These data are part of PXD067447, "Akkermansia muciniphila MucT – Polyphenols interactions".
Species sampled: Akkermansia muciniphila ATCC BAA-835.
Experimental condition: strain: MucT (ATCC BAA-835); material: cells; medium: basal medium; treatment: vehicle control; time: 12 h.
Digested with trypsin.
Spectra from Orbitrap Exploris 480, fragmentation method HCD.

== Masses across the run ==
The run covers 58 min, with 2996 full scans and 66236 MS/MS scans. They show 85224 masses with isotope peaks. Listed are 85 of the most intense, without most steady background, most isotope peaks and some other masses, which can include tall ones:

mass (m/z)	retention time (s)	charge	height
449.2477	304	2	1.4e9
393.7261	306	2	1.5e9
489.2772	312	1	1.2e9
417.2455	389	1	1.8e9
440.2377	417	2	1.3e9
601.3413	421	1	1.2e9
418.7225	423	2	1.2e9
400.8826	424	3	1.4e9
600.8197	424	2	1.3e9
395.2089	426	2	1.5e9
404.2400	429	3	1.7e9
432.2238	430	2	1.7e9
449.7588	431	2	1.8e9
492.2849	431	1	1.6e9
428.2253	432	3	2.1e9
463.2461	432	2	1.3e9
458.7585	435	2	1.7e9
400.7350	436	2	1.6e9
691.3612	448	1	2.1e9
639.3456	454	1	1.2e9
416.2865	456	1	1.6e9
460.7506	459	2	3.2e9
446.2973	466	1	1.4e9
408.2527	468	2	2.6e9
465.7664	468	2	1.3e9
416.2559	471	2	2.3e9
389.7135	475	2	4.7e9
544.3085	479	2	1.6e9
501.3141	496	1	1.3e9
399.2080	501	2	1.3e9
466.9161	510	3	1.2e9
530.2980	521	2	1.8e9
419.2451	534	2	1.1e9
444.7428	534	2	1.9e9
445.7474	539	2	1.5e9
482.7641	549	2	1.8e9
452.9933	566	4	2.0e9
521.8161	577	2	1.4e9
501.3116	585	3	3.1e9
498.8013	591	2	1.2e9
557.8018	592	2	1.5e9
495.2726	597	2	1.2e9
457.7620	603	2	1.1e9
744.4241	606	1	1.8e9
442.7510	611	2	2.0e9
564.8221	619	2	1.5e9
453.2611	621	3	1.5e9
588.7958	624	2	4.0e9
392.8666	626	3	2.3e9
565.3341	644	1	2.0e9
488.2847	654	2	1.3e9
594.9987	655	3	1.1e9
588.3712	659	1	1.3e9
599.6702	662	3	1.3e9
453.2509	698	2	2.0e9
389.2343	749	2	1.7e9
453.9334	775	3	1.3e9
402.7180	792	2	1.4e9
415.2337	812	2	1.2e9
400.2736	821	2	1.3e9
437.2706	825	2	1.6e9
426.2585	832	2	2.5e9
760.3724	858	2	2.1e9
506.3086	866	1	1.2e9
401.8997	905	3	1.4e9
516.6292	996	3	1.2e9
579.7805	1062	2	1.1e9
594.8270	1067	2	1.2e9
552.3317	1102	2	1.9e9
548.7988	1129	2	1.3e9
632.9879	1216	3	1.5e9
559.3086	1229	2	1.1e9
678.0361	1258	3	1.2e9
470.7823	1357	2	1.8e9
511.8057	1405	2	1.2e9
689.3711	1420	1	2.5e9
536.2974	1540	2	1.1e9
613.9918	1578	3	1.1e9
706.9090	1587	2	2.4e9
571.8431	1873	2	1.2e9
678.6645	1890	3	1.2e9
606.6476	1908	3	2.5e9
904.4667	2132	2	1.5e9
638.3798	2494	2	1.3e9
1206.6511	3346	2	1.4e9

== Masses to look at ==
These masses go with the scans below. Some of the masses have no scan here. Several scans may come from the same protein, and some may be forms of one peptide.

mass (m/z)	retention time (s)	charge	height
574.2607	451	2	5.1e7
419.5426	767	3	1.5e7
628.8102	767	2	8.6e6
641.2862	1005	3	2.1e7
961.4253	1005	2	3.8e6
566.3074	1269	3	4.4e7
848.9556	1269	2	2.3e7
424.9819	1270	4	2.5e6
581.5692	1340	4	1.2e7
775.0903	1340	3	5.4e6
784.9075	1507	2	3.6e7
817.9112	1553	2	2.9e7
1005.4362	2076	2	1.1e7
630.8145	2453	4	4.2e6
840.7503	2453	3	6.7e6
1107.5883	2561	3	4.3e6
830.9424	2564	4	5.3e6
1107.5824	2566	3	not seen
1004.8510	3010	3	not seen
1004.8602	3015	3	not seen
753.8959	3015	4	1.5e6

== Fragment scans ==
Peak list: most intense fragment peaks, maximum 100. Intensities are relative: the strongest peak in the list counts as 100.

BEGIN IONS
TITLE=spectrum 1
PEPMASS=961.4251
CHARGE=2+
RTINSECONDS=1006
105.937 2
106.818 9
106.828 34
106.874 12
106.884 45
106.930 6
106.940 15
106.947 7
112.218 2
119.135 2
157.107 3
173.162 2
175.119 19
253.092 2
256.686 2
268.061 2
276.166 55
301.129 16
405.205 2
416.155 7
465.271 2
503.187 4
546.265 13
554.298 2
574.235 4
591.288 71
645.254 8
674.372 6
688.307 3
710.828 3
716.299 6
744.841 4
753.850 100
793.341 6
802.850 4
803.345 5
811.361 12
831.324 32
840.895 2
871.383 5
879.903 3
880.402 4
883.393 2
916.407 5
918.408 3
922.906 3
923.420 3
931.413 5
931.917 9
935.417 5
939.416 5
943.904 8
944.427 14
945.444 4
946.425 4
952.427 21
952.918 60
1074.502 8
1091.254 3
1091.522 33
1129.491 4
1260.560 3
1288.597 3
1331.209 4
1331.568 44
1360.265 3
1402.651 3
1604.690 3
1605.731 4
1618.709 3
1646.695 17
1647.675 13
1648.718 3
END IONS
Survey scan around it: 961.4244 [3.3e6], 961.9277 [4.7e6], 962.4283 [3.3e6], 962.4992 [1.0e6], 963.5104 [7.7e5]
Best match: YHDSAAADAARSDWETR - very high
Protein: Tyrosine--tRNA ligase (Amuc_0140, B2ULU0)
Peak identities: y1-H2O at 157.107; y1 at 175.119; internal-HD at 253.092; y2 at 276.166; b2 at 301.129; y3 at 405.205; b3 at 416.155; b4 at 503.187; y9²⁺ at 546.265; y4 at 591.288; b6 at 645.254; y5-H2O at 688.307; b7 at 716.299; y14-H2O²⁺ at 744.841; y14²⁺ at 753.850; y6 at 793.341; y15-NH3²⁺ at 802.850; y15-NH3²⁺ M+1 at 803.345; y15²⁺ at 811.361; b8 at 831.324; y16-NH3²⁺ at 871.383; y16²⁺ at 879.903; y16²⁺ M+1 at 880.402; parent-H2O²⁺ at 952.427; parent-NH3²⁺ at 952.918; y9-NH3 at 1074.502; y9 at 1091.522; b11 at 1129.491; y11-NH3 at 1260.560; b13 at 1331.568; y13-NH3 at 1402.651; y15-NH3 at 1604.690; b15 at 1646.695

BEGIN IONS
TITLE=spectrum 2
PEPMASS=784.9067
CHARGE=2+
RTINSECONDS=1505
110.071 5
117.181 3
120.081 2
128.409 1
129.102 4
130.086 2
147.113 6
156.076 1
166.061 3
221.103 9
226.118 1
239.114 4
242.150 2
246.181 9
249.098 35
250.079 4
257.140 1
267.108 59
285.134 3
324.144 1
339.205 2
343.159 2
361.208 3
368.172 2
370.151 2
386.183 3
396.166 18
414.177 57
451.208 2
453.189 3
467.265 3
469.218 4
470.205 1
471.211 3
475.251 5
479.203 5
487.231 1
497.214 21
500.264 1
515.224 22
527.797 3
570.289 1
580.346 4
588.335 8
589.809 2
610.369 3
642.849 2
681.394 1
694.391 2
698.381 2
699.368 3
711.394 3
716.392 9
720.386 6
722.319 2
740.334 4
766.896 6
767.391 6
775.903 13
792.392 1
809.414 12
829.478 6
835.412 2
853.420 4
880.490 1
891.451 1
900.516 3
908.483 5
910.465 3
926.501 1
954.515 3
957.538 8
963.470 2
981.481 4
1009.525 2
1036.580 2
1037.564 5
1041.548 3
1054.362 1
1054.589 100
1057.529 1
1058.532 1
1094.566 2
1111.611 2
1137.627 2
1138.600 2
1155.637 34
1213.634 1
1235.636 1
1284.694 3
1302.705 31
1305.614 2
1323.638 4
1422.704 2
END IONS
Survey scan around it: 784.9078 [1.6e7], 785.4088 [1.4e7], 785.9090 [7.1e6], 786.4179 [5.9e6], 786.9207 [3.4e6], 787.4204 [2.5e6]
Best match: EHFTPGAIQLNDVK - very high
Protein: Tyrosine--tRNA ligase (Amuc_0140, B2ULU0)
Peak identities: imm H at 110.071; imm F at 120.081; y1-H2O at 129.102; y1-NH3 at 130.086; y1 at 147.113; internal-PGA at 226.118; a2 at 239.114; internal-IQ at 242.150; y2 at 246.181; b2-H2O at 249.098; internal-HF-CO at 257.140; b2 at 267.108; internal-HF at 285.134; internal-PGAI at 339.205; internal-LND at 343.159; y3 at 361.208; a3 at 386.183; b3-H2O at 396.166; b3 at 414.177; y4 at 475.251; a4 at 487.231; b4-H2O at 497.214; b4 at 515.224; y10²⁺ at 527.797; internal-PGAIQL at 580.346; y5 at 588.335; y12-H2O²⁺ at 642.849; y6-H2O at 698.381; y6-NH3 at 699.368; y6 at 716.392; y13²⁺ at 720.386; b7-H2O at 722.319; b7 at 740.334; parent-H2O²⁺ at 775.903; y7 at 829.478; b8-H2O at 835.412; b8 at 853.420; y8 at 900.516; y9 at 957.538; b9-H2O at 963.470; b9 at 981.481; y10-H2O at 1036.580; y10-NH3 at 1037.564; y10 at 1054.589; b10 at 1094.566; y11-H2O at 1137.627; y11-NH3 at 1138.600; y11 at 1155.637; y12-H2O at 1284.694; y12 at 1302.705; b12-H2O at 1305.614; b12 at 1323.638; b13 at 1422.704

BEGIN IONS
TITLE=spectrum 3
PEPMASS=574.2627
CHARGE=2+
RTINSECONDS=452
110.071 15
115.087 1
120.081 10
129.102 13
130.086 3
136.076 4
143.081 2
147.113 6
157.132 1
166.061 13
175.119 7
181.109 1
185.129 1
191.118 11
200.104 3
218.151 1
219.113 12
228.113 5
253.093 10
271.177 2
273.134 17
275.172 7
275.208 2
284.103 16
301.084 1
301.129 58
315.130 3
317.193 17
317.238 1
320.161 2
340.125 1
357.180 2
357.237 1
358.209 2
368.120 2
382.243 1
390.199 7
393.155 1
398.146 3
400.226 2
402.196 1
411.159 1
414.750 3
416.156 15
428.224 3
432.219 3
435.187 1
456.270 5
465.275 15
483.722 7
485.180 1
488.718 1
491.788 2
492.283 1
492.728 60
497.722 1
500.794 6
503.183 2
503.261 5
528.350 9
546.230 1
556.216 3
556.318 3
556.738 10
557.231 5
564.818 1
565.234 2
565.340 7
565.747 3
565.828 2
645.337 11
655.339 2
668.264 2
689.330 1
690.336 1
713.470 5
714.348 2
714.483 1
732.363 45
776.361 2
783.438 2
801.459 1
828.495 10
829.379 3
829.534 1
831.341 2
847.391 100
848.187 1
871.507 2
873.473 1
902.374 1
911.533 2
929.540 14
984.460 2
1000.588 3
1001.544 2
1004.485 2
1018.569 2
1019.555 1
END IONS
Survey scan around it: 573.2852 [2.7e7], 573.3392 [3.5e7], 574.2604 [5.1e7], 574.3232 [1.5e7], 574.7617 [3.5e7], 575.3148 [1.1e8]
Compared with scan 1, the neutral mass is about 774.32 Da lighter. The peaks in common include that scan's b2, b3, b4 and y1. Shifted by that mass, divided by the ion's charge: that scan's y9 to 317.193 (y3 here), y16²⁺ to 492.728 (y10²⁺ here).
Best match: YHDSAAADAAR - very high
Protein: Tyrosine--tRNA ligase (Amuc_0140, B2ULU0)
Peak identities: imm H at 110.071; internal-AA-CO at 115.087; imm Y at 136.076; internal-AA at 143.081; y1 at 175.119; internal-HD at 253.093; a2 at 273.134; b2 at 301.129; y3 at 317.193; internal-HDS at 340.125; b3-H2O at 398.146; internal-HDSA at 411.159; b3 at 416.156; y4 at 432.219; y10-H2O²⁺ at 483.722; b4-H2O at 485.180; y10²⁺ at 492.728; b4 at 503.183; y5 at 503.261; b5-H2O at 556.216; parent-NH3²⁺ at 565.747; y7 at 645.337; y8-H2O at 714.348; y8 at 732.363; y9-H2O at 829.379; y9 at 847.391; b9 at 902.374; y10 at 984.460

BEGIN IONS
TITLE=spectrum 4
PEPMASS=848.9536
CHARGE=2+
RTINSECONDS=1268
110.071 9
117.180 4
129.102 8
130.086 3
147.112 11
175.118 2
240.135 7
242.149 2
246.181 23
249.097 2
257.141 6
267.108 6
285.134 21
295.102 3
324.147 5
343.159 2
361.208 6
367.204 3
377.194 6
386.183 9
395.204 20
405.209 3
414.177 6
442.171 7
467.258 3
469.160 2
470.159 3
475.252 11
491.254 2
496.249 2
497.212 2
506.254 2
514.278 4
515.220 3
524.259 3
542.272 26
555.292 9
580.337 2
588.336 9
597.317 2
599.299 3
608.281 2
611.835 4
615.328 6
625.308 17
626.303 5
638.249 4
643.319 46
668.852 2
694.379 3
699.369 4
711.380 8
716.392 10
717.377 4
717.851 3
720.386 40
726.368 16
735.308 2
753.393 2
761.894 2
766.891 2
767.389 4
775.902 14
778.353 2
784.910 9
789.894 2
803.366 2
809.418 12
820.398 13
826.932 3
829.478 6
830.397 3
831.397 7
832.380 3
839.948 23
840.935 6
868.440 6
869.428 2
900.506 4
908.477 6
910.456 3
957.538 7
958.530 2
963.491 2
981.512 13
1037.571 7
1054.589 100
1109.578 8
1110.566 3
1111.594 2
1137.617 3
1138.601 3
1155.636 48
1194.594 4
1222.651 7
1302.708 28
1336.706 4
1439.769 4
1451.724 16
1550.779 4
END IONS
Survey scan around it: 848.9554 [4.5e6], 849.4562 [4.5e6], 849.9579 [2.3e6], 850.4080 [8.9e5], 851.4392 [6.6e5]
Relative to scan 2, this peptide measures about 128.09 Da heavier. Recurring here: scan 2's y6, y7, y8, y9, y10, y11, y12 and y13²⁺. Shifted by that mass: that scan's b2 to 395.204 (b3 here), b3 to 542.272 (b4 here), b4 to 643.319 (b5 here), b7 to 868.440 (b8 here), b8 to 981.512 (b9 here).
Best match: KEHFTPGAIQLNDVK - very high
Protein: Tyrosine--tRNA ligase (Amuc_0140, B2ULU0)
Peak identities: imm H at 110.071; y1-H2O at 129.102; y1-NH3 at 130.086; y1 at 147.112; b2-H2O at 240.135; internal-IQ at 242.149; y2 at 246.181; internal-EH-H2O at 249.097; internal-HF-CO at 257.141; internal-EH at 267.108; internal-HF at 285.134; internal-LND at 343.159; y3 at 361.208; a3 at 367.204; b3-H2O at 377.194; internal-HFT at 386.183; b3 at 395.204; internal-EHF at 414.177; internal-PGAIQ at 467.258; y4 at 475.252; b9²⁺ at 491.254; a4 at 514.278; b4-H2O at 524.259; b4 at 542.272; b10²⁺ at 555.292; y5 at 588.336; b11²⁺ at 611.835; a5 at 615.328; b5-H2O at 625.308; b5-NH3 at 626.303; b5 at 643.319; b12²⁺ at 668.852; y6-NH3 at 699.369; y13-H2O²⁺ at 711.380; y6 at 716.392; b13-NH3²⁺ at 717.851; y13²⁺ at 720.386; b13²⁺ at 726.368; b14-H2O²⁺ at 766.891; b14-NH3²⁺ at 767.389; b14²⁺ at 775.902; y14²⁺ at 784.910; y7 at 829.478; parent-H2O²⁺ at 839.948; b8 at 868.440; y8 at 900.506; y9 at 957.538; b9-H2O at 963.491; b9 at 981.512; y10-NH3 at 1037.571; y10 at 1054.589; b10 at 1109.578; y11-H2O at 1137.617; y11-NH3 at 1138.601; y11 at 1155.636; b11 at 1222.651; y12 at 1302.708; b12 at 1336.706; y13 at 1439.769; b13 at 1451.724; b14 at 1550.779

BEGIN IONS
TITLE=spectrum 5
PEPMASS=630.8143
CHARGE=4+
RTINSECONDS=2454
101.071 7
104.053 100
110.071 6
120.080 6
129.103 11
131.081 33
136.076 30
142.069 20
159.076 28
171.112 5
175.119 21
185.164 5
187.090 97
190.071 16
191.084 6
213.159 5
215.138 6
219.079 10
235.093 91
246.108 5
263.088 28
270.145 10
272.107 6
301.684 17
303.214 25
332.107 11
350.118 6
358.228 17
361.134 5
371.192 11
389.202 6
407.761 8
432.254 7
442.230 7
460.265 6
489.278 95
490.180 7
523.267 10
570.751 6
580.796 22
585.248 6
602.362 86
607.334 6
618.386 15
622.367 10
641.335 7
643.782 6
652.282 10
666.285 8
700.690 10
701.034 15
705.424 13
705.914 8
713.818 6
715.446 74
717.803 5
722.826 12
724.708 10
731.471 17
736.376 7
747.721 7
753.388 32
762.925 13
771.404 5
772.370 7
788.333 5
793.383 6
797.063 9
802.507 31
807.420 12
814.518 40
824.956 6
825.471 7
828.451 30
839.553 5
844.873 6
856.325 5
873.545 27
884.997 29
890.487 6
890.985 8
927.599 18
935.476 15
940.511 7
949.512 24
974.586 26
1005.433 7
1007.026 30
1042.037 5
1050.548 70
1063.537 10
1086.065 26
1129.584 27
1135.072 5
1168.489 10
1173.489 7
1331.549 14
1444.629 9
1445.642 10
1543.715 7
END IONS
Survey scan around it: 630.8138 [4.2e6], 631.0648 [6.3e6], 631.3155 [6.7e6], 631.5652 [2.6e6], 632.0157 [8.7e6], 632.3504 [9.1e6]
Best match: MMSASDELMDRYYLVLLGEKR - very high
Protein: Tyrosine--tRNA ligase (Amuc_0140, B2ULU0)
Peak identities: imm M at 104.053; internal-SA-CO at 131.081; imm Y at 136.076; internal-SA at 159.076; internal-LG at 171.112; y1 at 175.119; internal-LV-CO at 185.164; internal-MS-CO at 191.084; internal-LV at 213.159; internal-MS at 219.079; a2 at 235.093; internal-SAS at 246.108; b2 at 263.088; y5²⁺ at 301.684; y2 at 303.214; b3-H2O at 332.107; b3 at 350.118; y6²⁺ at 358.228; internal-SASD at 361.134; y7²⁺ at 407.761; y3 at 432.254; y4 at 489.278; b5-H2O at 490.180; y5 at 602.362; y17³⁺ at 700.690; y11²⁺ at 705.424; y6 at 715.446; y19³⁺ at 753.388; y12²⁺ at 762.925; y20³⁺ at 797.063; y7 at 814.518; y13²⁺ at 828.451; y14²⁺ at 884.997; y8 at 927.599; y15-H2O²⁺ at 940.511; y15²⁺ at 949.512; y16²⁺ at 1007.026; y17-NH3²⁺ at 1042.037; y17²⁺ at 1050.548; y18²⁺ at 1086.065; y19²⁺ at 1129.584

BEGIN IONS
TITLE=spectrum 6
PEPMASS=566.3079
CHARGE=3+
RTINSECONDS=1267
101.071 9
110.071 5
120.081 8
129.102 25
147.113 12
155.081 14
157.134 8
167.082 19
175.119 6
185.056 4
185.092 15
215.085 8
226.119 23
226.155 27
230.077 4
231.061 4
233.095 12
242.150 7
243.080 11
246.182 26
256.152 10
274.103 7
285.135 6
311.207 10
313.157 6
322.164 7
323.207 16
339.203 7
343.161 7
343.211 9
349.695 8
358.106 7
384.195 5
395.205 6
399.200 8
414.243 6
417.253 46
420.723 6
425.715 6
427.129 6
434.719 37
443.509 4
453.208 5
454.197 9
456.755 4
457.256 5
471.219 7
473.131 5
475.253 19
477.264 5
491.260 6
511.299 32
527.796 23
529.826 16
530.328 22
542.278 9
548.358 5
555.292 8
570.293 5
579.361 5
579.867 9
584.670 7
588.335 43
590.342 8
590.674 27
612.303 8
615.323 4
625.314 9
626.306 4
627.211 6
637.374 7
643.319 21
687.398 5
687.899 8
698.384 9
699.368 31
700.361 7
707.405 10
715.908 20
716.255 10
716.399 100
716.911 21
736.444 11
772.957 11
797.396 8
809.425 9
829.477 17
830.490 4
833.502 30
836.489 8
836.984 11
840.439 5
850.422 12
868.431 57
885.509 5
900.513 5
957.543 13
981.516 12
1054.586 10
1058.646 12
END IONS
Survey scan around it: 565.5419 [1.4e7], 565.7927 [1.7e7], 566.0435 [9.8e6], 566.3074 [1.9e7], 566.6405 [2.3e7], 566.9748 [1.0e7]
Same neutral mass as scan 4, in a different charge state and at about the same time. The peaks in common include scan 4's y2, y4, y5, y6, y7, y8, y9 and y10.
Best match: KEHFTPGAIQLNDVK - very high
Protein: Tyrosine--tRNA ligase (Amuc_0140, B2ULU0)
Peak identities: imm Q at 101.071; imm H at 110.071; imm F at 120.081; y1-H2O at 129.102; y1 at 147.113; internal-PG at 155.081; internal-PGA at 226.119; internal-ND at 230.077; internal-IQ at 242.150; y2 at 246.182; internal-HF at 285.135; b5-H2O²⁺ at 313.157; b5²⁺ at 322.164; internal-PGAI at 339.203; internal-LND at 343.161; y6-H2O²⁺ at 349.695; b3 at 395.205; b7²⁺ at 399.200; b8-H2O²⁺ at 425.715; b8²⁺ at 434.719; internal-QLND at 471.219; y4 at 475.253; b9²⁺ at 491.260; y10²⁺ at 527.796; b4 at 542.278; b10²⁺ at 555.292; y5 at 588.335; a5 at 615.323; b5-H2O at 625.314; b5 at 643.319; y6-H2O at 698.384; y6-NH3 at 699.368; y6 at 716.399; b7 at 797.396; y7 at 829.477; a8 at 840.439; b8-H2O at 850.422; b8 at 868.431; y8 at 900.513; y9 at 957.543; b9 at 981.516; y10 at 1054.586

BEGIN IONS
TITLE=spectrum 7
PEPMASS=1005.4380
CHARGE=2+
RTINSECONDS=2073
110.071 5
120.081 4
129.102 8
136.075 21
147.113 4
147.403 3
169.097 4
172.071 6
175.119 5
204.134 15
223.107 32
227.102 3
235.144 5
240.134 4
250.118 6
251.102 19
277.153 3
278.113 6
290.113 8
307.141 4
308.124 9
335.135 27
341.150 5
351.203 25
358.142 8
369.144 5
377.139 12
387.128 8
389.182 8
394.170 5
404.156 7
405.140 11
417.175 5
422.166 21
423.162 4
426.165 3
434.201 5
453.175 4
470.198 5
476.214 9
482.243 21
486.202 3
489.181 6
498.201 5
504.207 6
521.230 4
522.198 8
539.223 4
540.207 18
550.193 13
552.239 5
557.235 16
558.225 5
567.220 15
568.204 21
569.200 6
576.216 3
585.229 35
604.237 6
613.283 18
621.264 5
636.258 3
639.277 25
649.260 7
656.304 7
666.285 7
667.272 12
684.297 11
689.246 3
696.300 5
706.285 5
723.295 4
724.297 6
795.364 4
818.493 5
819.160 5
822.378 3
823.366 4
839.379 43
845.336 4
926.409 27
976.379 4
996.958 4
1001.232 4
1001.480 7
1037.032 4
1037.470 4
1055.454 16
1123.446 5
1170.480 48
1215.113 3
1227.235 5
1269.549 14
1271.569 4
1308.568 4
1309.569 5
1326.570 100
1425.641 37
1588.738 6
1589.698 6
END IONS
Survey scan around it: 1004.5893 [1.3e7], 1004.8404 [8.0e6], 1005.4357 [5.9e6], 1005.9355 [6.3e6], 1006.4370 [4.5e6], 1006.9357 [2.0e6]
Best match: SYGNYVGVDESPEMMFGK - very high
Protein: Tyrosine--tRNA ligase (Amuc_0140, B2ULU0)
Peak identities: imm F at 120.081; y1-H2O at 129.102; imm Y at 136.075; y1 at 147.113; internal-GN at 172.071; y2 at 204.134; a2 at 223.107; internal-PE at 227.102; internal-NY-CO at 250.118; b2 at 251.102; internal-NY at 278.113; b3-H2O at 290.113; b3 at 308.124; internal-YGN at 335.135; y3 at 351.203; internal-PEM at 358.142; a4 at 394.170; b4-H2O at 404.156; b4-NH3 at 405.140; b4 at 422.166; internal-GNYV at 434.201; y4 at 482.243; internal-PEMM at 489.181; internal-YGNY at 498.201; a5 at 557.235; b5-H2O at 567.220; b5-NH3 at 568.204; b5 at 585.229; y5 at 613.283; a6 at 656.304; b6-H2O at 666.285; b6-NH3 at 667.272; b6 at 684.297; b7-NH3 at 724.297; b8-H2O at 822.378; b8-NH3 at 823.366; y7 at 839.379; y8 at 926.409; y9 at 1055.454; y10 at 1170.480; y11 at 1269.549; y12-H2O at 1308.568; y12-H2O M+1 at 1309.569; y12 at 1326.570; y13 at 1425.641

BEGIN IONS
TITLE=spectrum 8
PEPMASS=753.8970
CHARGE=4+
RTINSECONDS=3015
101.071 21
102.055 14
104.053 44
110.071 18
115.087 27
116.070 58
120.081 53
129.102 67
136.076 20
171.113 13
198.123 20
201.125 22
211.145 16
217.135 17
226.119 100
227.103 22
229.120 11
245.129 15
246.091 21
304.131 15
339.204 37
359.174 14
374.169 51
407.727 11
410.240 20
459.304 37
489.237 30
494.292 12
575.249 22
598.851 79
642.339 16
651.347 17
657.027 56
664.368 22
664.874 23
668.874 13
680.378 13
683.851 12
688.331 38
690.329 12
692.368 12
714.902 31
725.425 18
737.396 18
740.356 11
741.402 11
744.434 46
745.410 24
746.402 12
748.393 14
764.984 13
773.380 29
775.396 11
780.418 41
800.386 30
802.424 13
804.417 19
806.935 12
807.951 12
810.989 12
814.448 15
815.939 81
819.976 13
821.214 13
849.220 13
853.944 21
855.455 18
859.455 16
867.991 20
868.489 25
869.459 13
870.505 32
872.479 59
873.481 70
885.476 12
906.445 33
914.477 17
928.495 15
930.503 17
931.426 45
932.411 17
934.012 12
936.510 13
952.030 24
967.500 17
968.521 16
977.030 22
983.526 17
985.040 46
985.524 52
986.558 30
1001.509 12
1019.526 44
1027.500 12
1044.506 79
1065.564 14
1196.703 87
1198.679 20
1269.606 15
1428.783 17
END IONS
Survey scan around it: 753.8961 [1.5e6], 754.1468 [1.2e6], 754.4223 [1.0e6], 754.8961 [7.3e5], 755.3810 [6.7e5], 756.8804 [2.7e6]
Best match: DLQKEEGMLPQIAMTMPLLEGLDGVRK - very high
Protein: Tyrosine--tRNA ligase (Amuc_0140, B2ULU0)
Peak identities: imm Q at 101.071; imm E at 102.055; imm M at 104.053; y1-H2O at 129.102; a2 at 201.125; b2 at 229.120; internal-AMT at 304.131; internal-LPQ at 339.204; internal-PQIA at 410.240; y4 at 459.304; y11²⁺ at 598.851; y18³⁺ at 657.027; y12²⁺ at 664.368; y12²⁺ M+1 at 664.874; y13²⁺ at 714.902; y7 at 744.434; y14²⁺ at 780.418; b7 at 800.386; y15-H2O²⁺ at 806.935; y15²⁺ at 815.939; y8-H2O at 855.455; y16²⁺ at 872.479; y8 at 873.481; b8 at 931.426; y17²⁺ at 936.510; y18²⁺ at 985.040; y9 at 986.558; b9 at 1044.506; y11 at 1196.703; b11 at 1269.606; y13 at 1428.783

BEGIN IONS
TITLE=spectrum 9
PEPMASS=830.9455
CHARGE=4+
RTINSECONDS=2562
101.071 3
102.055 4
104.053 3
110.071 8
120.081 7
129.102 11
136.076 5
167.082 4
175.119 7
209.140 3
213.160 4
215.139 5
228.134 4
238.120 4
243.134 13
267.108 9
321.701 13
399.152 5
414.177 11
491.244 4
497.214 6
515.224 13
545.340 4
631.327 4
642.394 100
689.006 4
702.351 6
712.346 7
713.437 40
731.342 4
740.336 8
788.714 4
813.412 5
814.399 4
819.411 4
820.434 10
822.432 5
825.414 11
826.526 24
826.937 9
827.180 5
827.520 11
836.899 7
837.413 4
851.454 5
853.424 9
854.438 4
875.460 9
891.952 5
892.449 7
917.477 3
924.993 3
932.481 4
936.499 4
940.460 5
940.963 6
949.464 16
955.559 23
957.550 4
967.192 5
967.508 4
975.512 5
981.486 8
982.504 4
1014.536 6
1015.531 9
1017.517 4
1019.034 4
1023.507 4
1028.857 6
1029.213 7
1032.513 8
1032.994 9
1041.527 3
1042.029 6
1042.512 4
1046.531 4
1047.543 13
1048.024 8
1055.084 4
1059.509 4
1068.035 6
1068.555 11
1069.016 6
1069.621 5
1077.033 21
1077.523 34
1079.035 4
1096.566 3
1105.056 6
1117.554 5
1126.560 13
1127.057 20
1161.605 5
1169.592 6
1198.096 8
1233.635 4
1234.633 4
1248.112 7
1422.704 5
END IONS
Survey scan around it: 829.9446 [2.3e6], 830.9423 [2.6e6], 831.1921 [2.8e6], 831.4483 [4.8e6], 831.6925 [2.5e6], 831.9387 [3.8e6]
Best match: EHFTPGAIQLNDVKMTDPSAVLELAPGSILR isolated at M+1 - very high
Protein: Tyrosine--tRNA ligase (Amuc_0140, B2ULU0)
Peak identities: imm Q at 101.071; a1 at 102.055; imm M at 104.053; imm H at 110.071; imm F at 120.081; y1 at 175.119; internal-VL at 213.160; internal-LE-CO at 215.139; internal-LN at 228.134; internal-LE at 243.134; b2 at 267.108; y6²⁺ at 321.701; b3 at 414.177; b9²⁺ at 491.244; b4-H2O at 497.214; b4 at 515.224; y5 at 545.340; y6 at 642.394; a7 at 712.346; y7 at 713.437; b7 at 740.336; y8 at 826.526; b8 at 853.424; b16²⁺ at 891.952; b16²⁺ M+1 at 892.449; b17-H2O²⁺ at 940.460; b17-NH3²⁺ at 940.963; b17²⁺ at 949.464; y9 at 955.559; b9 at 981.486; b19-H2O²⁺ at 1032.513; b19-NH3²⁺ at 1032.994; b20-H2O²⁺ at 1068.035; b20²⁺ at 1077.033; b10-NH3 at 1077.523; b21-H2O²⁺ at 1117.554; b21²⁺ at 1126.560; b21²⁺ M+1 at 1127.057; y22-NH3²⁺ at 1161.605; b13 at 1422.704

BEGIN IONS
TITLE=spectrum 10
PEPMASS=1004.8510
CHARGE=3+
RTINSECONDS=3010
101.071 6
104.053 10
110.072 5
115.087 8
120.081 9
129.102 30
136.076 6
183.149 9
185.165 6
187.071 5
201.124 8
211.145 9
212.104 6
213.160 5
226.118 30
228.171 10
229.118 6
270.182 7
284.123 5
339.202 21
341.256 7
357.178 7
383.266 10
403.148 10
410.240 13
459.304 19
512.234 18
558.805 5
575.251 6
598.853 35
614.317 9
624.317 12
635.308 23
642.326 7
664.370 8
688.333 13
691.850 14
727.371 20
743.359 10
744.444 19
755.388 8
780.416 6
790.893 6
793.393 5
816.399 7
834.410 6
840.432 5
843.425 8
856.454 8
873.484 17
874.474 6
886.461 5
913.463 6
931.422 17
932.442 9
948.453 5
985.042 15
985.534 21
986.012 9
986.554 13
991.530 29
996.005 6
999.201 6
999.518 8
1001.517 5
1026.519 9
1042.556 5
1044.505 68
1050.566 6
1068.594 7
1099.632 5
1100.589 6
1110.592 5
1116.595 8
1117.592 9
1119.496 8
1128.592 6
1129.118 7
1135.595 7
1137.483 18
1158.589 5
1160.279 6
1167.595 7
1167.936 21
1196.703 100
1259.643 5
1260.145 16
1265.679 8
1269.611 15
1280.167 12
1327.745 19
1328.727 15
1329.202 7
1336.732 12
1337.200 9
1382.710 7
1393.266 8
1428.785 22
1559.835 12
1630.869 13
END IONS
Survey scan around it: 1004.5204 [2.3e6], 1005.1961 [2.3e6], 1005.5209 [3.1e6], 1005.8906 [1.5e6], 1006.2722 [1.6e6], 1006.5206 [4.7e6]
The same neutral mass as scan 8, at another charge and at about the same time. Recurring here: that scan's y8, y9, y11, y11²⁺, y12²⁺, y13, y14²⁺ and y18²⁺.
Best match: DLQKEEGMLPQIAMTMPLLEGLDGVRK - high
Protein: Tyrosine--tRNA ligase (Amuc_0140, B2ULU0)
Peak identities: imm Q at 101.071; imm M at 104.053; y1-H2O at 129.102; internal-LP-CO at 183.149; internal-EG at 187.071; a2 at 201.124; internal-LP at 211.145; internal-PQ at 226.118; b2 at 229.118; internal-LPQ at 339.202; b3 at 357.178; internal-PQIA at 410.240; y4 at 459.304; y11²⁺ at 598.853; b5 at 614.317; b11²⁺ at 635.308; internal-PQIAMT at 642.326; y12²⁺ at 664.370; b12²⁺ at 691.850; b13²⁺ at 727.371; b6 at 743.359; y7 at 744.444; y14²⁺ at 780.416; b15-H2O²⁺ at 834.410; b15²⁺ at 843.425; y8-NH3 at 856.454; y8 at 873.484; b8 at 931.422; b17-H2O²⁺ at 948.453; y18²⁺ at 985.042; y9 at 986.554; parent-NH3³⁺ at 999.201; b9 at 1044.505; y10 at 1099.632; y21²⁺ at 1135.595; y11 at 1196.703; b11 at 1269.611; y12 at 1327.745; b12 at 1382.710; y13 at 1428.785; y14 at 1559.835; y15 at 1630.869

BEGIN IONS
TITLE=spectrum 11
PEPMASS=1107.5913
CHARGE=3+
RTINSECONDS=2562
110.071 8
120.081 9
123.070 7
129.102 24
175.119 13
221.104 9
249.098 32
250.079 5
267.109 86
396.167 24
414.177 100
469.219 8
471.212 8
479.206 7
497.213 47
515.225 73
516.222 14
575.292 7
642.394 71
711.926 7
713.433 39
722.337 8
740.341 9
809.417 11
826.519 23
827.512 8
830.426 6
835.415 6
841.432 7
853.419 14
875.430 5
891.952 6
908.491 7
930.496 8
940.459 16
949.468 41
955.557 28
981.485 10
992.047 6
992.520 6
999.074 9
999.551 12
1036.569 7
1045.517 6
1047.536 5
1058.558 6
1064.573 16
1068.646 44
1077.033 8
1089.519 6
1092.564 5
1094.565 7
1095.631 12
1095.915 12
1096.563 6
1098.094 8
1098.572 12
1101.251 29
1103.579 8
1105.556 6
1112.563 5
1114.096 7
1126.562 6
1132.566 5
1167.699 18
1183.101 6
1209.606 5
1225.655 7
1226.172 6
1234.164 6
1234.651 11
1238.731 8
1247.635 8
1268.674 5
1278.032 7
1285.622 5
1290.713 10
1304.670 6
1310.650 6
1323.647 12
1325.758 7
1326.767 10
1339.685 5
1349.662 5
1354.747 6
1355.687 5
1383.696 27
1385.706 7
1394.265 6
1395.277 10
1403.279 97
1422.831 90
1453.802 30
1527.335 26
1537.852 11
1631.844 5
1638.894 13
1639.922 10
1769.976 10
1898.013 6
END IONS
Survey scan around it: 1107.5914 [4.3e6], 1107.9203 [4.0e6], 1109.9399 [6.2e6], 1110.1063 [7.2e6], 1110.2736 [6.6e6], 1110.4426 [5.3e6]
Best match: EHFTPGAIQLNDVKMTDPSAVLELAPGSILR isolated at M+1 - very high
Protein: Tyrosine--tRNA ligase (Amuc_0140, B2ULU0)
Peak identities: imm H at 110.071; imm F at 120.081; y1 at 175.119; b2-H2O at 249.098; b2 at 267.109; b3-H2O at 396.167; b3 at 414.177; b4-H2O at 497.213; b4 at 515.225; y6 at 642.394; y14²⁺ at 711.926; y7 at 713.433; b7-H2O at 722.337; b7 at 740.341; y8 at 826.519; b8-H2O at 835.415; b15²⁺ at 841.432; b8 at 853.419; b16²⁺ at 891.952; b17-H2O²⁺ at 940.459; b17²⁺ at 949.468; y9 at 955.557; b9 at 981.485; y19²⁺ at 999.074; y10 at 1068.646; b20²⁺ at 1077.033; b10 at 1094.565; parent-H2O³⁺ at 1101.251; b21²⁺ at 1126.562; y11 at 1167.699; b22²⁺ at 1183.101; y23-NH3²⁺ at 1225.655; y23²⁺ at 1234.164; y12 at 1238.731; b23²⁺ at 1247.635; y24²⁺ at 1290.713; b12 at 1323.647; y13 at 1325.758; y13 M+1 at 1326.767; b25²⁺ at 1339.685; y26²⁺ at 1354.747; y27-H2O²⁺ at 1394.265; y27²⁺ at 1403.279; y14 at 1422.831; y28²⁺ at 1453.802; y29²⁺ at 1527.335; y15 at 1537.852; y16 at 1638.894; y17 at 1769.976; y18 at 1898.013

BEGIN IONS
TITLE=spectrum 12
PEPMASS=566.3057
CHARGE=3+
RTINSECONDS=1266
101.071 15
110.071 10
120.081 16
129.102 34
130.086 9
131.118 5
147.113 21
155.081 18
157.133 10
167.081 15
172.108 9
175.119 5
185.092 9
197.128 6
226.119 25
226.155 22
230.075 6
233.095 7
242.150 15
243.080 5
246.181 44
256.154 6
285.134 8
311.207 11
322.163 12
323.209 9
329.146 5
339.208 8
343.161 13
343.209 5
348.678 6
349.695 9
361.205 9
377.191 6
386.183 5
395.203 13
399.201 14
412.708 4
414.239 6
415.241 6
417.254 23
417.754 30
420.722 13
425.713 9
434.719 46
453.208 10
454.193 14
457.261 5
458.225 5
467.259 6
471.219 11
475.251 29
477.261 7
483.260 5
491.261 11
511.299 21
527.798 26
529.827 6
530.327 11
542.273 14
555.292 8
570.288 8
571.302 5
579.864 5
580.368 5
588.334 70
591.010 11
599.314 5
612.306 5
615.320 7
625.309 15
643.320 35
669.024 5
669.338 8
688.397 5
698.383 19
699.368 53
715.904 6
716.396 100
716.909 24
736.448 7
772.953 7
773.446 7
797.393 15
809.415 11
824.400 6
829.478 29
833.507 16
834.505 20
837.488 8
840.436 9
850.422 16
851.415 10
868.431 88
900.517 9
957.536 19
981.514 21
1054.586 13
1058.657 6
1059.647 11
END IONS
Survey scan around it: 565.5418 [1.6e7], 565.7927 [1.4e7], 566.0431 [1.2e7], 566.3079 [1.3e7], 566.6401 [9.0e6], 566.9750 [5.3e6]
The same neutral mass as scan 4, in a different charge state and at about the same time. Recurring here: scan 4's y3, y4, y5, y6, y7, y8, y9 and y10.
Best match: KEHFTPGAIQLNDVK - very high
Protein: Tyrosine--tRNA ligase (Amuc_0140, B2ULU0)
Peak identities: imm Q at 101.071; imm H at 110.071; imm F at 120.081; y1-H2O at 129.102; y1-NH3 at 130.086; y1 at 147.113; internal-PG at 155.081; internal-PGA at 226.119; internal-ND at 230.075; internal-IQ at 242.150; y2 at 246.181; internal-HF at 285.134; b5²⁺ at 322.163; internal-NDV at 329.146; internal-LND at 343.161; y6-H2O²⁺ at 349.695; y3 at 361.205; b3-H2O at 377.191; internal-HFT at 386.183; b3 at 395.203; b7²⁺ at 399.201; y7²⁺ at 415.241; b8-H2O²⁺ at 425.713; b8²⁺ at 434.719; y4-NH3 at 458.225; internal-PGAIQ at 467.259; internal-QLND at 471.219; y4 at 475.251; b9²⁺ at 491.261; y10²⁺ at 527.798; b4 at 542.273; b10²⁺ at 555.292; y5 at 588.334; b5-H2O at 625.309; b5 at 643.320; y6-H2O at 698.383; y6-NH3 at 699.368; y6 at 716.396; b7 at 797.393; y7 at 829.478; a8 at 840.436; b8-H2O at 850.422; b8 at 868.431; y8 at 900.517; y9 at 957.536; b9 at 981.514; y10 at 1054.586

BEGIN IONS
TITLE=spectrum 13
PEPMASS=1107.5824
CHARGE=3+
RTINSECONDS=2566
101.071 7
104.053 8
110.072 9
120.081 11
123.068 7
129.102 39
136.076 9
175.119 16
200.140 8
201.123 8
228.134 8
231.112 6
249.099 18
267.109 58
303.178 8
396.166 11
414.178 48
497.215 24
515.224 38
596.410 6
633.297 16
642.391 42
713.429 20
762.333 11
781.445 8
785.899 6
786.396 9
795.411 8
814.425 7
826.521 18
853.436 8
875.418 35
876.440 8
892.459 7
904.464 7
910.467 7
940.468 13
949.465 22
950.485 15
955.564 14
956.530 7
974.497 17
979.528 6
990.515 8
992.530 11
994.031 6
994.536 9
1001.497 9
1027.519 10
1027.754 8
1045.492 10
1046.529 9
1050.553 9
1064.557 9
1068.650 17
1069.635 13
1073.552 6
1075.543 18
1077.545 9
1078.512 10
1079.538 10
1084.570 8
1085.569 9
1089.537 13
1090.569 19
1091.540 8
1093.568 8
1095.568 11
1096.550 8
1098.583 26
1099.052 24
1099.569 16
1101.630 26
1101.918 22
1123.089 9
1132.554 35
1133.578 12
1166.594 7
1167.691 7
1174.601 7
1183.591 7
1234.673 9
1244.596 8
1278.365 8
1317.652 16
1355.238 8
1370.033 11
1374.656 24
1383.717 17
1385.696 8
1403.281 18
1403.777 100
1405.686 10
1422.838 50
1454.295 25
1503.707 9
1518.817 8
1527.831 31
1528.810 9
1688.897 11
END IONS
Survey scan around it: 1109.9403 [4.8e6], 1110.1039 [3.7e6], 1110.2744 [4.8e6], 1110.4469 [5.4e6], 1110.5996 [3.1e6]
Compared with scan 2, this peptide measures about 1751.93 Da heavier. The peaks in common include that scan's b2, b3, b4 and b8. Shifted by that mass, divided by the ion's charge: that scan's y10²⁺ to 1403.777 (y27²⁺ here).
Best match: EHFTPGAIQ(deam)LNDVKMTDPSAVLELAPGSILR - moderate; or EHFTPGAIQLN(deam)DVKMTDPSAVLELAPGSILR - very low
Protein: Tyrosine--tRNA ligase (Amuc_0140, B2ULU0)
Peak identities, assuming the first: imm M at 104.053; imm H at 110.072; imm F at 120.081; y1 at 175.119; internal-LN-CO at 200.140; internal-SI at 201.123; internal-LN at 228.134; b2-H2O at 249.099; b2 at 267.109; b3-H2O at 396.166; b3 at 414.178; b4-H2O at 497.215; b4 at 515.224; y6 at 642.391; y7 at 713.429; y8 at 826.521; b8 at 853.436; b16²⁺ at 892.459; y9 at 955.564; y10 at 1068.650; b10-H2O at 1077.545; b10-NH3 at 1078.512; b10 at 1095.568; parent-NH3³⁺ at 1101.918; y11 at 1167.691; b22-H2O²⁺ at 1174.601; b22²⁺ at 1183.591; y23²⁺ at 1234.673; y26²⁺ at 1355.238; y27²⁺ at 1403.777; b13-H2O at 1405.686; y14 at 1422.838; y28²⁺ at 1454.295; y29-H2O²⁺ at 1518.817; y29²⁺ at 1527.831

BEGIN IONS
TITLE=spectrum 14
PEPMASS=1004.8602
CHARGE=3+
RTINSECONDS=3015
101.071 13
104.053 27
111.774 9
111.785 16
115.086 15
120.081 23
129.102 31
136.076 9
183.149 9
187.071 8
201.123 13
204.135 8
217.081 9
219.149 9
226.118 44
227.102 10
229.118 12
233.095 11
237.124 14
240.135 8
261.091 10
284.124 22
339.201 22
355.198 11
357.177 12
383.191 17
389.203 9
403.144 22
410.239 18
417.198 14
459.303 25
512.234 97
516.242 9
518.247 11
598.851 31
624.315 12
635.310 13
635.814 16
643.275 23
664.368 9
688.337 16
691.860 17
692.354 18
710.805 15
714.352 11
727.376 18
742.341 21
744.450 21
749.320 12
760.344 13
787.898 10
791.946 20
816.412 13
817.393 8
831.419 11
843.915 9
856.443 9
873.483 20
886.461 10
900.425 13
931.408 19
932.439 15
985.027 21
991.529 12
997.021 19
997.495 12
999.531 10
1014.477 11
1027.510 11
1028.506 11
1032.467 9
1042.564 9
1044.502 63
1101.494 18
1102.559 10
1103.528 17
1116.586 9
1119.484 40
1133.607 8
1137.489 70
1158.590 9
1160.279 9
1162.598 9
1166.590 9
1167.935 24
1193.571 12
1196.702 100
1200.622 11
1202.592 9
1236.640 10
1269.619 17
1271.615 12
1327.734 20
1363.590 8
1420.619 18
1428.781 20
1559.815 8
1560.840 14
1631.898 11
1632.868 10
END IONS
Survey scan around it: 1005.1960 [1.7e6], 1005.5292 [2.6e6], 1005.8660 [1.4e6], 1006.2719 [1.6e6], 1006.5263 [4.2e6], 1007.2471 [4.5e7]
The same neutral mass as scan 8, at another charge and at about the same time. Shared peaks include scan 8's y4, y7, y8, y11, y11²⁺, y12²⁺, y13 and y18²⁺.
Best match: DLQKEEGMLPQIAMTMPLLEGLDGVRK - very high
Protein: Tyrosine--tRNA ligase (Amuc_0140, B2ULU0)
Peak identities: imm Q at 101.071; imm M at 104.053; y1-H2O at 129.102; a2 at 201.123; b2 at 229.118; internal-LPQ at 339.201; b3 at 357.177; internal-PQIA at 410.239; y4 at 459.303; y11²⁺ at 598.851; b11²⁺ at 635.310; b11²⁺ M+1 at 635.814; y12²⁺ at 664.368; b12²⁺ at 691.860; b13²⁺ at 727.376; y7 at 744.450; y8-NH3 at 856.443; y8 at 873.483; b16-NH3²⁺ at 900.425; b8 at 931.408; y18²⁺ at 985.027; b9 at 1044.502; y11 at 1196.702; b11 at 1269.619; y12 at 1327.734; y13 at 1428.781; y14 at 1559.815

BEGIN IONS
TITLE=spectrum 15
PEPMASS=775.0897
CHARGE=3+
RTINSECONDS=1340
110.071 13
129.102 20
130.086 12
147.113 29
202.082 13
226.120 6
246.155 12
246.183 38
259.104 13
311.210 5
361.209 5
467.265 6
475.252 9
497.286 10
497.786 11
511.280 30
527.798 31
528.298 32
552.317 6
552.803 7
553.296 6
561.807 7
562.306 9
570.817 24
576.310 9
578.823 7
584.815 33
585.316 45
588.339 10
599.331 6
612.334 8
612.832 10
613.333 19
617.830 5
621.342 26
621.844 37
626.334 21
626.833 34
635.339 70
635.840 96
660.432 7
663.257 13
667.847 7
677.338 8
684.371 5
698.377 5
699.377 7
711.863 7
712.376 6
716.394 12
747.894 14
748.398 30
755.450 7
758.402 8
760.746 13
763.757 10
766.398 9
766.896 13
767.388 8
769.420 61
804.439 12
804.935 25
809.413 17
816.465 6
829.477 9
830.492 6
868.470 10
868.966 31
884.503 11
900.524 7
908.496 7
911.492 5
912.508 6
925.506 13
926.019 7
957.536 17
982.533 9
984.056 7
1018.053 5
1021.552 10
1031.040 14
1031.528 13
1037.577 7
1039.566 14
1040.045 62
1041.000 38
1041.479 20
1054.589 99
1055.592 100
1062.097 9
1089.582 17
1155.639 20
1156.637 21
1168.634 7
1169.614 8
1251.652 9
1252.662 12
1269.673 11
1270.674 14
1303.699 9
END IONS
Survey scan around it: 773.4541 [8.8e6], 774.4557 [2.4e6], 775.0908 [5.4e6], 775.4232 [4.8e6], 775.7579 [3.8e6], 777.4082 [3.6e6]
Against scan 6, the neutral mass is about 626.35 Da heavier. The peaks in common include scan 6's y4, y5, y6, y7, y8, y9, y10 and y10²⁺. Shifted by that mass, divided by the ion's charge: scan 6's b3 to 1021.552 (b9 here), b4 to 1168.634 (b10 here), b5 to 1269.673 (b11 here), b5²⁺ to 635.339 (b11²⁺ here), b7²⁺ to 712.376 (b13²⁺ here).
Best match: SNGVLRKEHFTPGAIQLNDVK - very high
Protein: Tyrosine--tRNA ligase (Amuc_0140, B2ULU0)
Peak identities: imm H at 110.071; y1-H2O at 129.102; y1-NH3 at 130.086; y1 at 147.113; b2 at 202.082; internal-PGA at 226.120; y2 at 246.183; b3 at 259.104; y3 at 361.209; internal-PGAIQ at 467.265; y4 at 475.252; b9²⁺ at 511.280; y10²⁺ at 527.798; y10²⁺ M+1 at 528.298; b10²⁺ at 584.815; b10²⁺ M+1 at 585.316; y5 at 588.339; b11-H2O²⁺ at 626.334; b11²⁺ at 635.339; b11²⁺ M+1 at 635.840; y6-H2O at 698.377; b13²⁺ at 712.376; y6 at 716.394; b14²⁺ at 747.894; b7 at 755.450; parent-NH3³⁺ at 769.420; b15²⁺ at 804.439; y7 at 829.477; b16²⁺ at 868.470; b8 at 884.503; y8 at 900.524; y9 at 957.536; b9 at 1021.552; b19-NH3²⁺ at 1031.040; y10 at 1054.589; y10 M+1 at 1055.592; y11 at 1155.639; y11 M+1 at 1156.637; b10 at 1168.634; b11-H2O at 1251.652; b11-H2O M+1 at 1252.662; b11 at 1269.673; b11 M+1 at 1270.674

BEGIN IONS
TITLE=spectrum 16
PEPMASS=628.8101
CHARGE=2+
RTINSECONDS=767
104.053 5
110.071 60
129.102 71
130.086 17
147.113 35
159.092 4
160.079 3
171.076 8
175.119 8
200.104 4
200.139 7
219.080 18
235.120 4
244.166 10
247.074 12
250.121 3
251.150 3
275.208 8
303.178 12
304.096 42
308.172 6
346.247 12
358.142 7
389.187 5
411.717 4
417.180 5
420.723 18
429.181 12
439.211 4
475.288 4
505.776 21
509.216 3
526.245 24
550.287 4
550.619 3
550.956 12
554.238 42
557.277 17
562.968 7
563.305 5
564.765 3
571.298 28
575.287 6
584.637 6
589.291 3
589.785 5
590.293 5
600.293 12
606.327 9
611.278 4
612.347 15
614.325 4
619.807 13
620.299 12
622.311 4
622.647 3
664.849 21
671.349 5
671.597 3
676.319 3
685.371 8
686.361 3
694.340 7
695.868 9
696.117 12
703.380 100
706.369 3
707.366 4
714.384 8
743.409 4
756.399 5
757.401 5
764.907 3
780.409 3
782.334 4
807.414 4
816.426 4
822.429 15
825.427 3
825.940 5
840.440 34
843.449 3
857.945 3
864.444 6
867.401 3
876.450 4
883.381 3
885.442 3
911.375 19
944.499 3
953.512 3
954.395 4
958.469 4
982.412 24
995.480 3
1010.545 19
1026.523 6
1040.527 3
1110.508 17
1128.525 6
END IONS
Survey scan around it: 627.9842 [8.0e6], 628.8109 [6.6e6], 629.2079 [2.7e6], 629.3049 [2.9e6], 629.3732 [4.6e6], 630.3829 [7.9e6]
Best match: DMGLHPMEAKK - very high
Protein: Tyrosine--tRNA ligase (Amuc_0140, B2ULU0)
Peak identities: imm M at 104.053; imm H at 110.071; y1-H2O at 129.102; y1-NH3 at 130.086; y1 at 147.113; internal-AK at 200.139; a2 at 219.080; internal-HP at 235.120; b2 at 247.074; internal-LH at 251.150; y2 at 275.208; b3 at 304.096; internal-GLH at 308.172; y3 at 346.247; internal-PME at 358.142; a4 at 389.187; y7-H2O²⁺ at 411.717; b4 at 417.180; y7²⁺ at 420.723; internal-PMEA at 429.181; internal-MGLH at 439.211; y4 at 475.288; y9²⁺ at 505.776; a5 at 526.245; b5 at 554.238; internal-PMEAK at 557.277; y10²⁺ at 571.298; y5 at 606.327; parent-H2O²⁺ at 619.807; parent-NH3²⁺ at 620.299; y6-H2O at 685.371; y6 at 703.380; b7 at 782.334; y7-H2O at 822.429; y7 at 840.440; a8 at 883.381; b8 at 911.375; b9 at 982.412; y9 at 1010.545; b10 at 1110.508

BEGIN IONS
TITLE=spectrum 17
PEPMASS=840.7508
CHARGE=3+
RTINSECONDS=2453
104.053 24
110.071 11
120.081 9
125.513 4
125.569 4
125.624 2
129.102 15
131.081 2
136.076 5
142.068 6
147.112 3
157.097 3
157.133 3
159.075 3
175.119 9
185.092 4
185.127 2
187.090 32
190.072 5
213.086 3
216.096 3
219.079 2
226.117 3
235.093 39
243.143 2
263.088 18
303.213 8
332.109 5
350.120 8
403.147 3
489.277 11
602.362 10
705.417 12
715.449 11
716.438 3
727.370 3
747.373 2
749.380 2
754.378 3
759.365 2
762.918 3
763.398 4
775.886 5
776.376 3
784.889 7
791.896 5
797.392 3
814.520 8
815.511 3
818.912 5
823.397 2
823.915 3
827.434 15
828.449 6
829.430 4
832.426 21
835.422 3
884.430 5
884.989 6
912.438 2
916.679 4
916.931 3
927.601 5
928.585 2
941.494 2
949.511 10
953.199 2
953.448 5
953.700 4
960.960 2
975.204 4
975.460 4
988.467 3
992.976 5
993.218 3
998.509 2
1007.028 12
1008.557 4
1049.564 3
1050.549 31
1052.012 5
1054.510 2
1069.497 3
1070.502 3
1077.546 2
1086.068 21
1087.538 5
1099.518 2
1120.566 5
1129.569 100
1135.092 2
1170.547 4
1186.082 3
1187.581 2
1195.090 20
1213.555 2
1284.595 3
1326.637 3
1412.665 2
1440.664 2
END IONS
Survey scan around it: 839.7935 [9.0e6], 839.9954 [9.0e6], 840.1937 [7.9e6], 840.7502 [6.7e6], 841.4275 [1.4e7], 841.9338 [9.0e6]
The same neutral mass as scan 5, at another charge and at about the same time. The peaks in common include scan 5's y11²⁺, y13²⁺, y14²⁺, y15²⁺, y16²⁺, y17²⁺, y18²⁺ and y19²⁺.
Best match: MMSASDELMDRYYLVLLGEKR - very high
Protein: Tyrosine--tRNA ligase (Amuc_0140, B2ULU0)
Peak identities: imm M at 104.053; internal-SA-CO at 131.081; imm Y at 136.076; internal-SA at 159.075; y1 at 175.119; internal-MS at 219.079; a2 at 235.093; b2 at 263.088; y2 at 303.213; b3-H2O at 332.109; b3 at 350.120; b4-H2O at 403.147; y4 at 489.277; y5 at 602.362; y11²⁺ at 705.417; y6 at 715.449; y7 at 814.520; y13²⁺ at 828.449; y14²⁺ at 884.989; y8 at 927.601; y15²⁺ at 949.511; y16-NH3²⁺ at 998.509; y16²⁺ at 1007.028; y17²⁺ at 1050.549; y18-NH3²⁺ at 1077.546; y18²⁺ at 1086.068; y19-H2O²⁺ at 1120.566; y19²⁺ at 1129.569; y20-H2O²⁺ at 1186.082; y20²⁺ at 1195.090

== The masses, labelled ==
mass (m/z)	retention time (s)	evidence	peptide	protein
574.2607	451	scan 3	YHDSAAADAAR	Tyrosine--tRNA ligase (B2ULU0)
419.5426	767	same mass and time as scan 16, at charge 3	DMGLHPMEAKK	Tyrosine--tRNA ligase (B2ULU0)
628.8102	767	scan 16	DMGLHPMEAKK	Tyrosine--tRNA ligase (B2ULU0)
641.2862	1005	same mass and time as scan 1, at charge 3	YHDSAAADAARSDWETR	Tyrosine--tRNA ligase (B2ULU0)
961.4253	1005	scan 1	YHDSAAADAARSDWETR	Tyrosine--tRNA ligase (B2ULU0)
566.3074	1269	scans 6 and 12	KEHFTPGAIQLNDVK	Tyrosine--tRNA ligase (B2ULU0)
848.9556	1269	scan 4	KEHFTPGAIQLNDVK	Tyrosine--tRNA ligase (B2ULU0)
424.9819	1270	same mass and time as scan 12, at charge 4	KEHFTPGAIQLNDVK	Tyrosine--tRNA ligase (B2ULU0)
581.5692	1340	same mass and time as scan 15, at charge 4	SNGVLRKEHFTPGAIQLNDVK	Tyrosine--tRNA ligase (B2ULU0)
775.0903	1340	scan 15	SNGVLRKEHFTPGAIQLNDVK	Tyrosine--tRNA ligase (B2ULU0)
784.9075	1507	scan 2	EHFTPGAIQLNDVK	Tyrosine--tRNA ligase (B2ULU0)
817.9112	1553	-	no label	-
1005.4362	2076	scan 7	SYGNYVGVDESPEMMFGK	Tyrosine--tRNA ligase (B2ULU0)
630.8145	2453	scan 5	MMSASDELMDRYYLVLLGEKR	Tyrosine--tRNA ligase (B2ULU0)
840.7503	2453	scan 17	MMSASDELMDRYYLVLLGEKR	Tyrosine--tRNA ligase (B2ULU0)
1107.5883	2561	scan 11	EHFTPGAIQLNDVKMTDPSAVLELAPGSILR isolated at M+1	Tyrosine--tRNA ligase (B2ULU0)
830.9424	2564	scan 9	EHFTPGAIQLNDVKMTDPSAVLELAPGSILR isolated at M+1	Tyrosine--tRNA ligase (B2ULU0)
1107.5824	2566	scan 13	EHFTPGAIQ(deam)LNDVKMTDPSAVLELAPGSILR (site uncertain)	Tyrosine--tRNA ligase (B2ULU0)
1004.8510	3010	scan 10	DLQKEEGMLPQIAMTMPLLEGLDGVRK	Tyrosine--tRNA ligase (B2ULU0)
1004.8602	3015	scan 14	DLQKEEGMLPQIAMTMPLLEGLDGVRK	Tyrosine--tRNA ligase (B2ULU0)
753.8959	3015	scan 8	DLQKEEGMLPQIAMTMPLLEGLDGVRK	Tyrosine--tRNA ligase (B2ULU0)

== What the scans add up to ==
- Scans 1, 2, 3, 4, 5, 6, 7, 8, 9, 10, 11, 12, 13, 14, 15, 16 and 17: 10 peptides of Tyrosine--tRNA ligase (Amuc_0140, B2ULU0). These scans cover residues 199-225, 229-278, 288-304 and 346-383 of its 393 residues.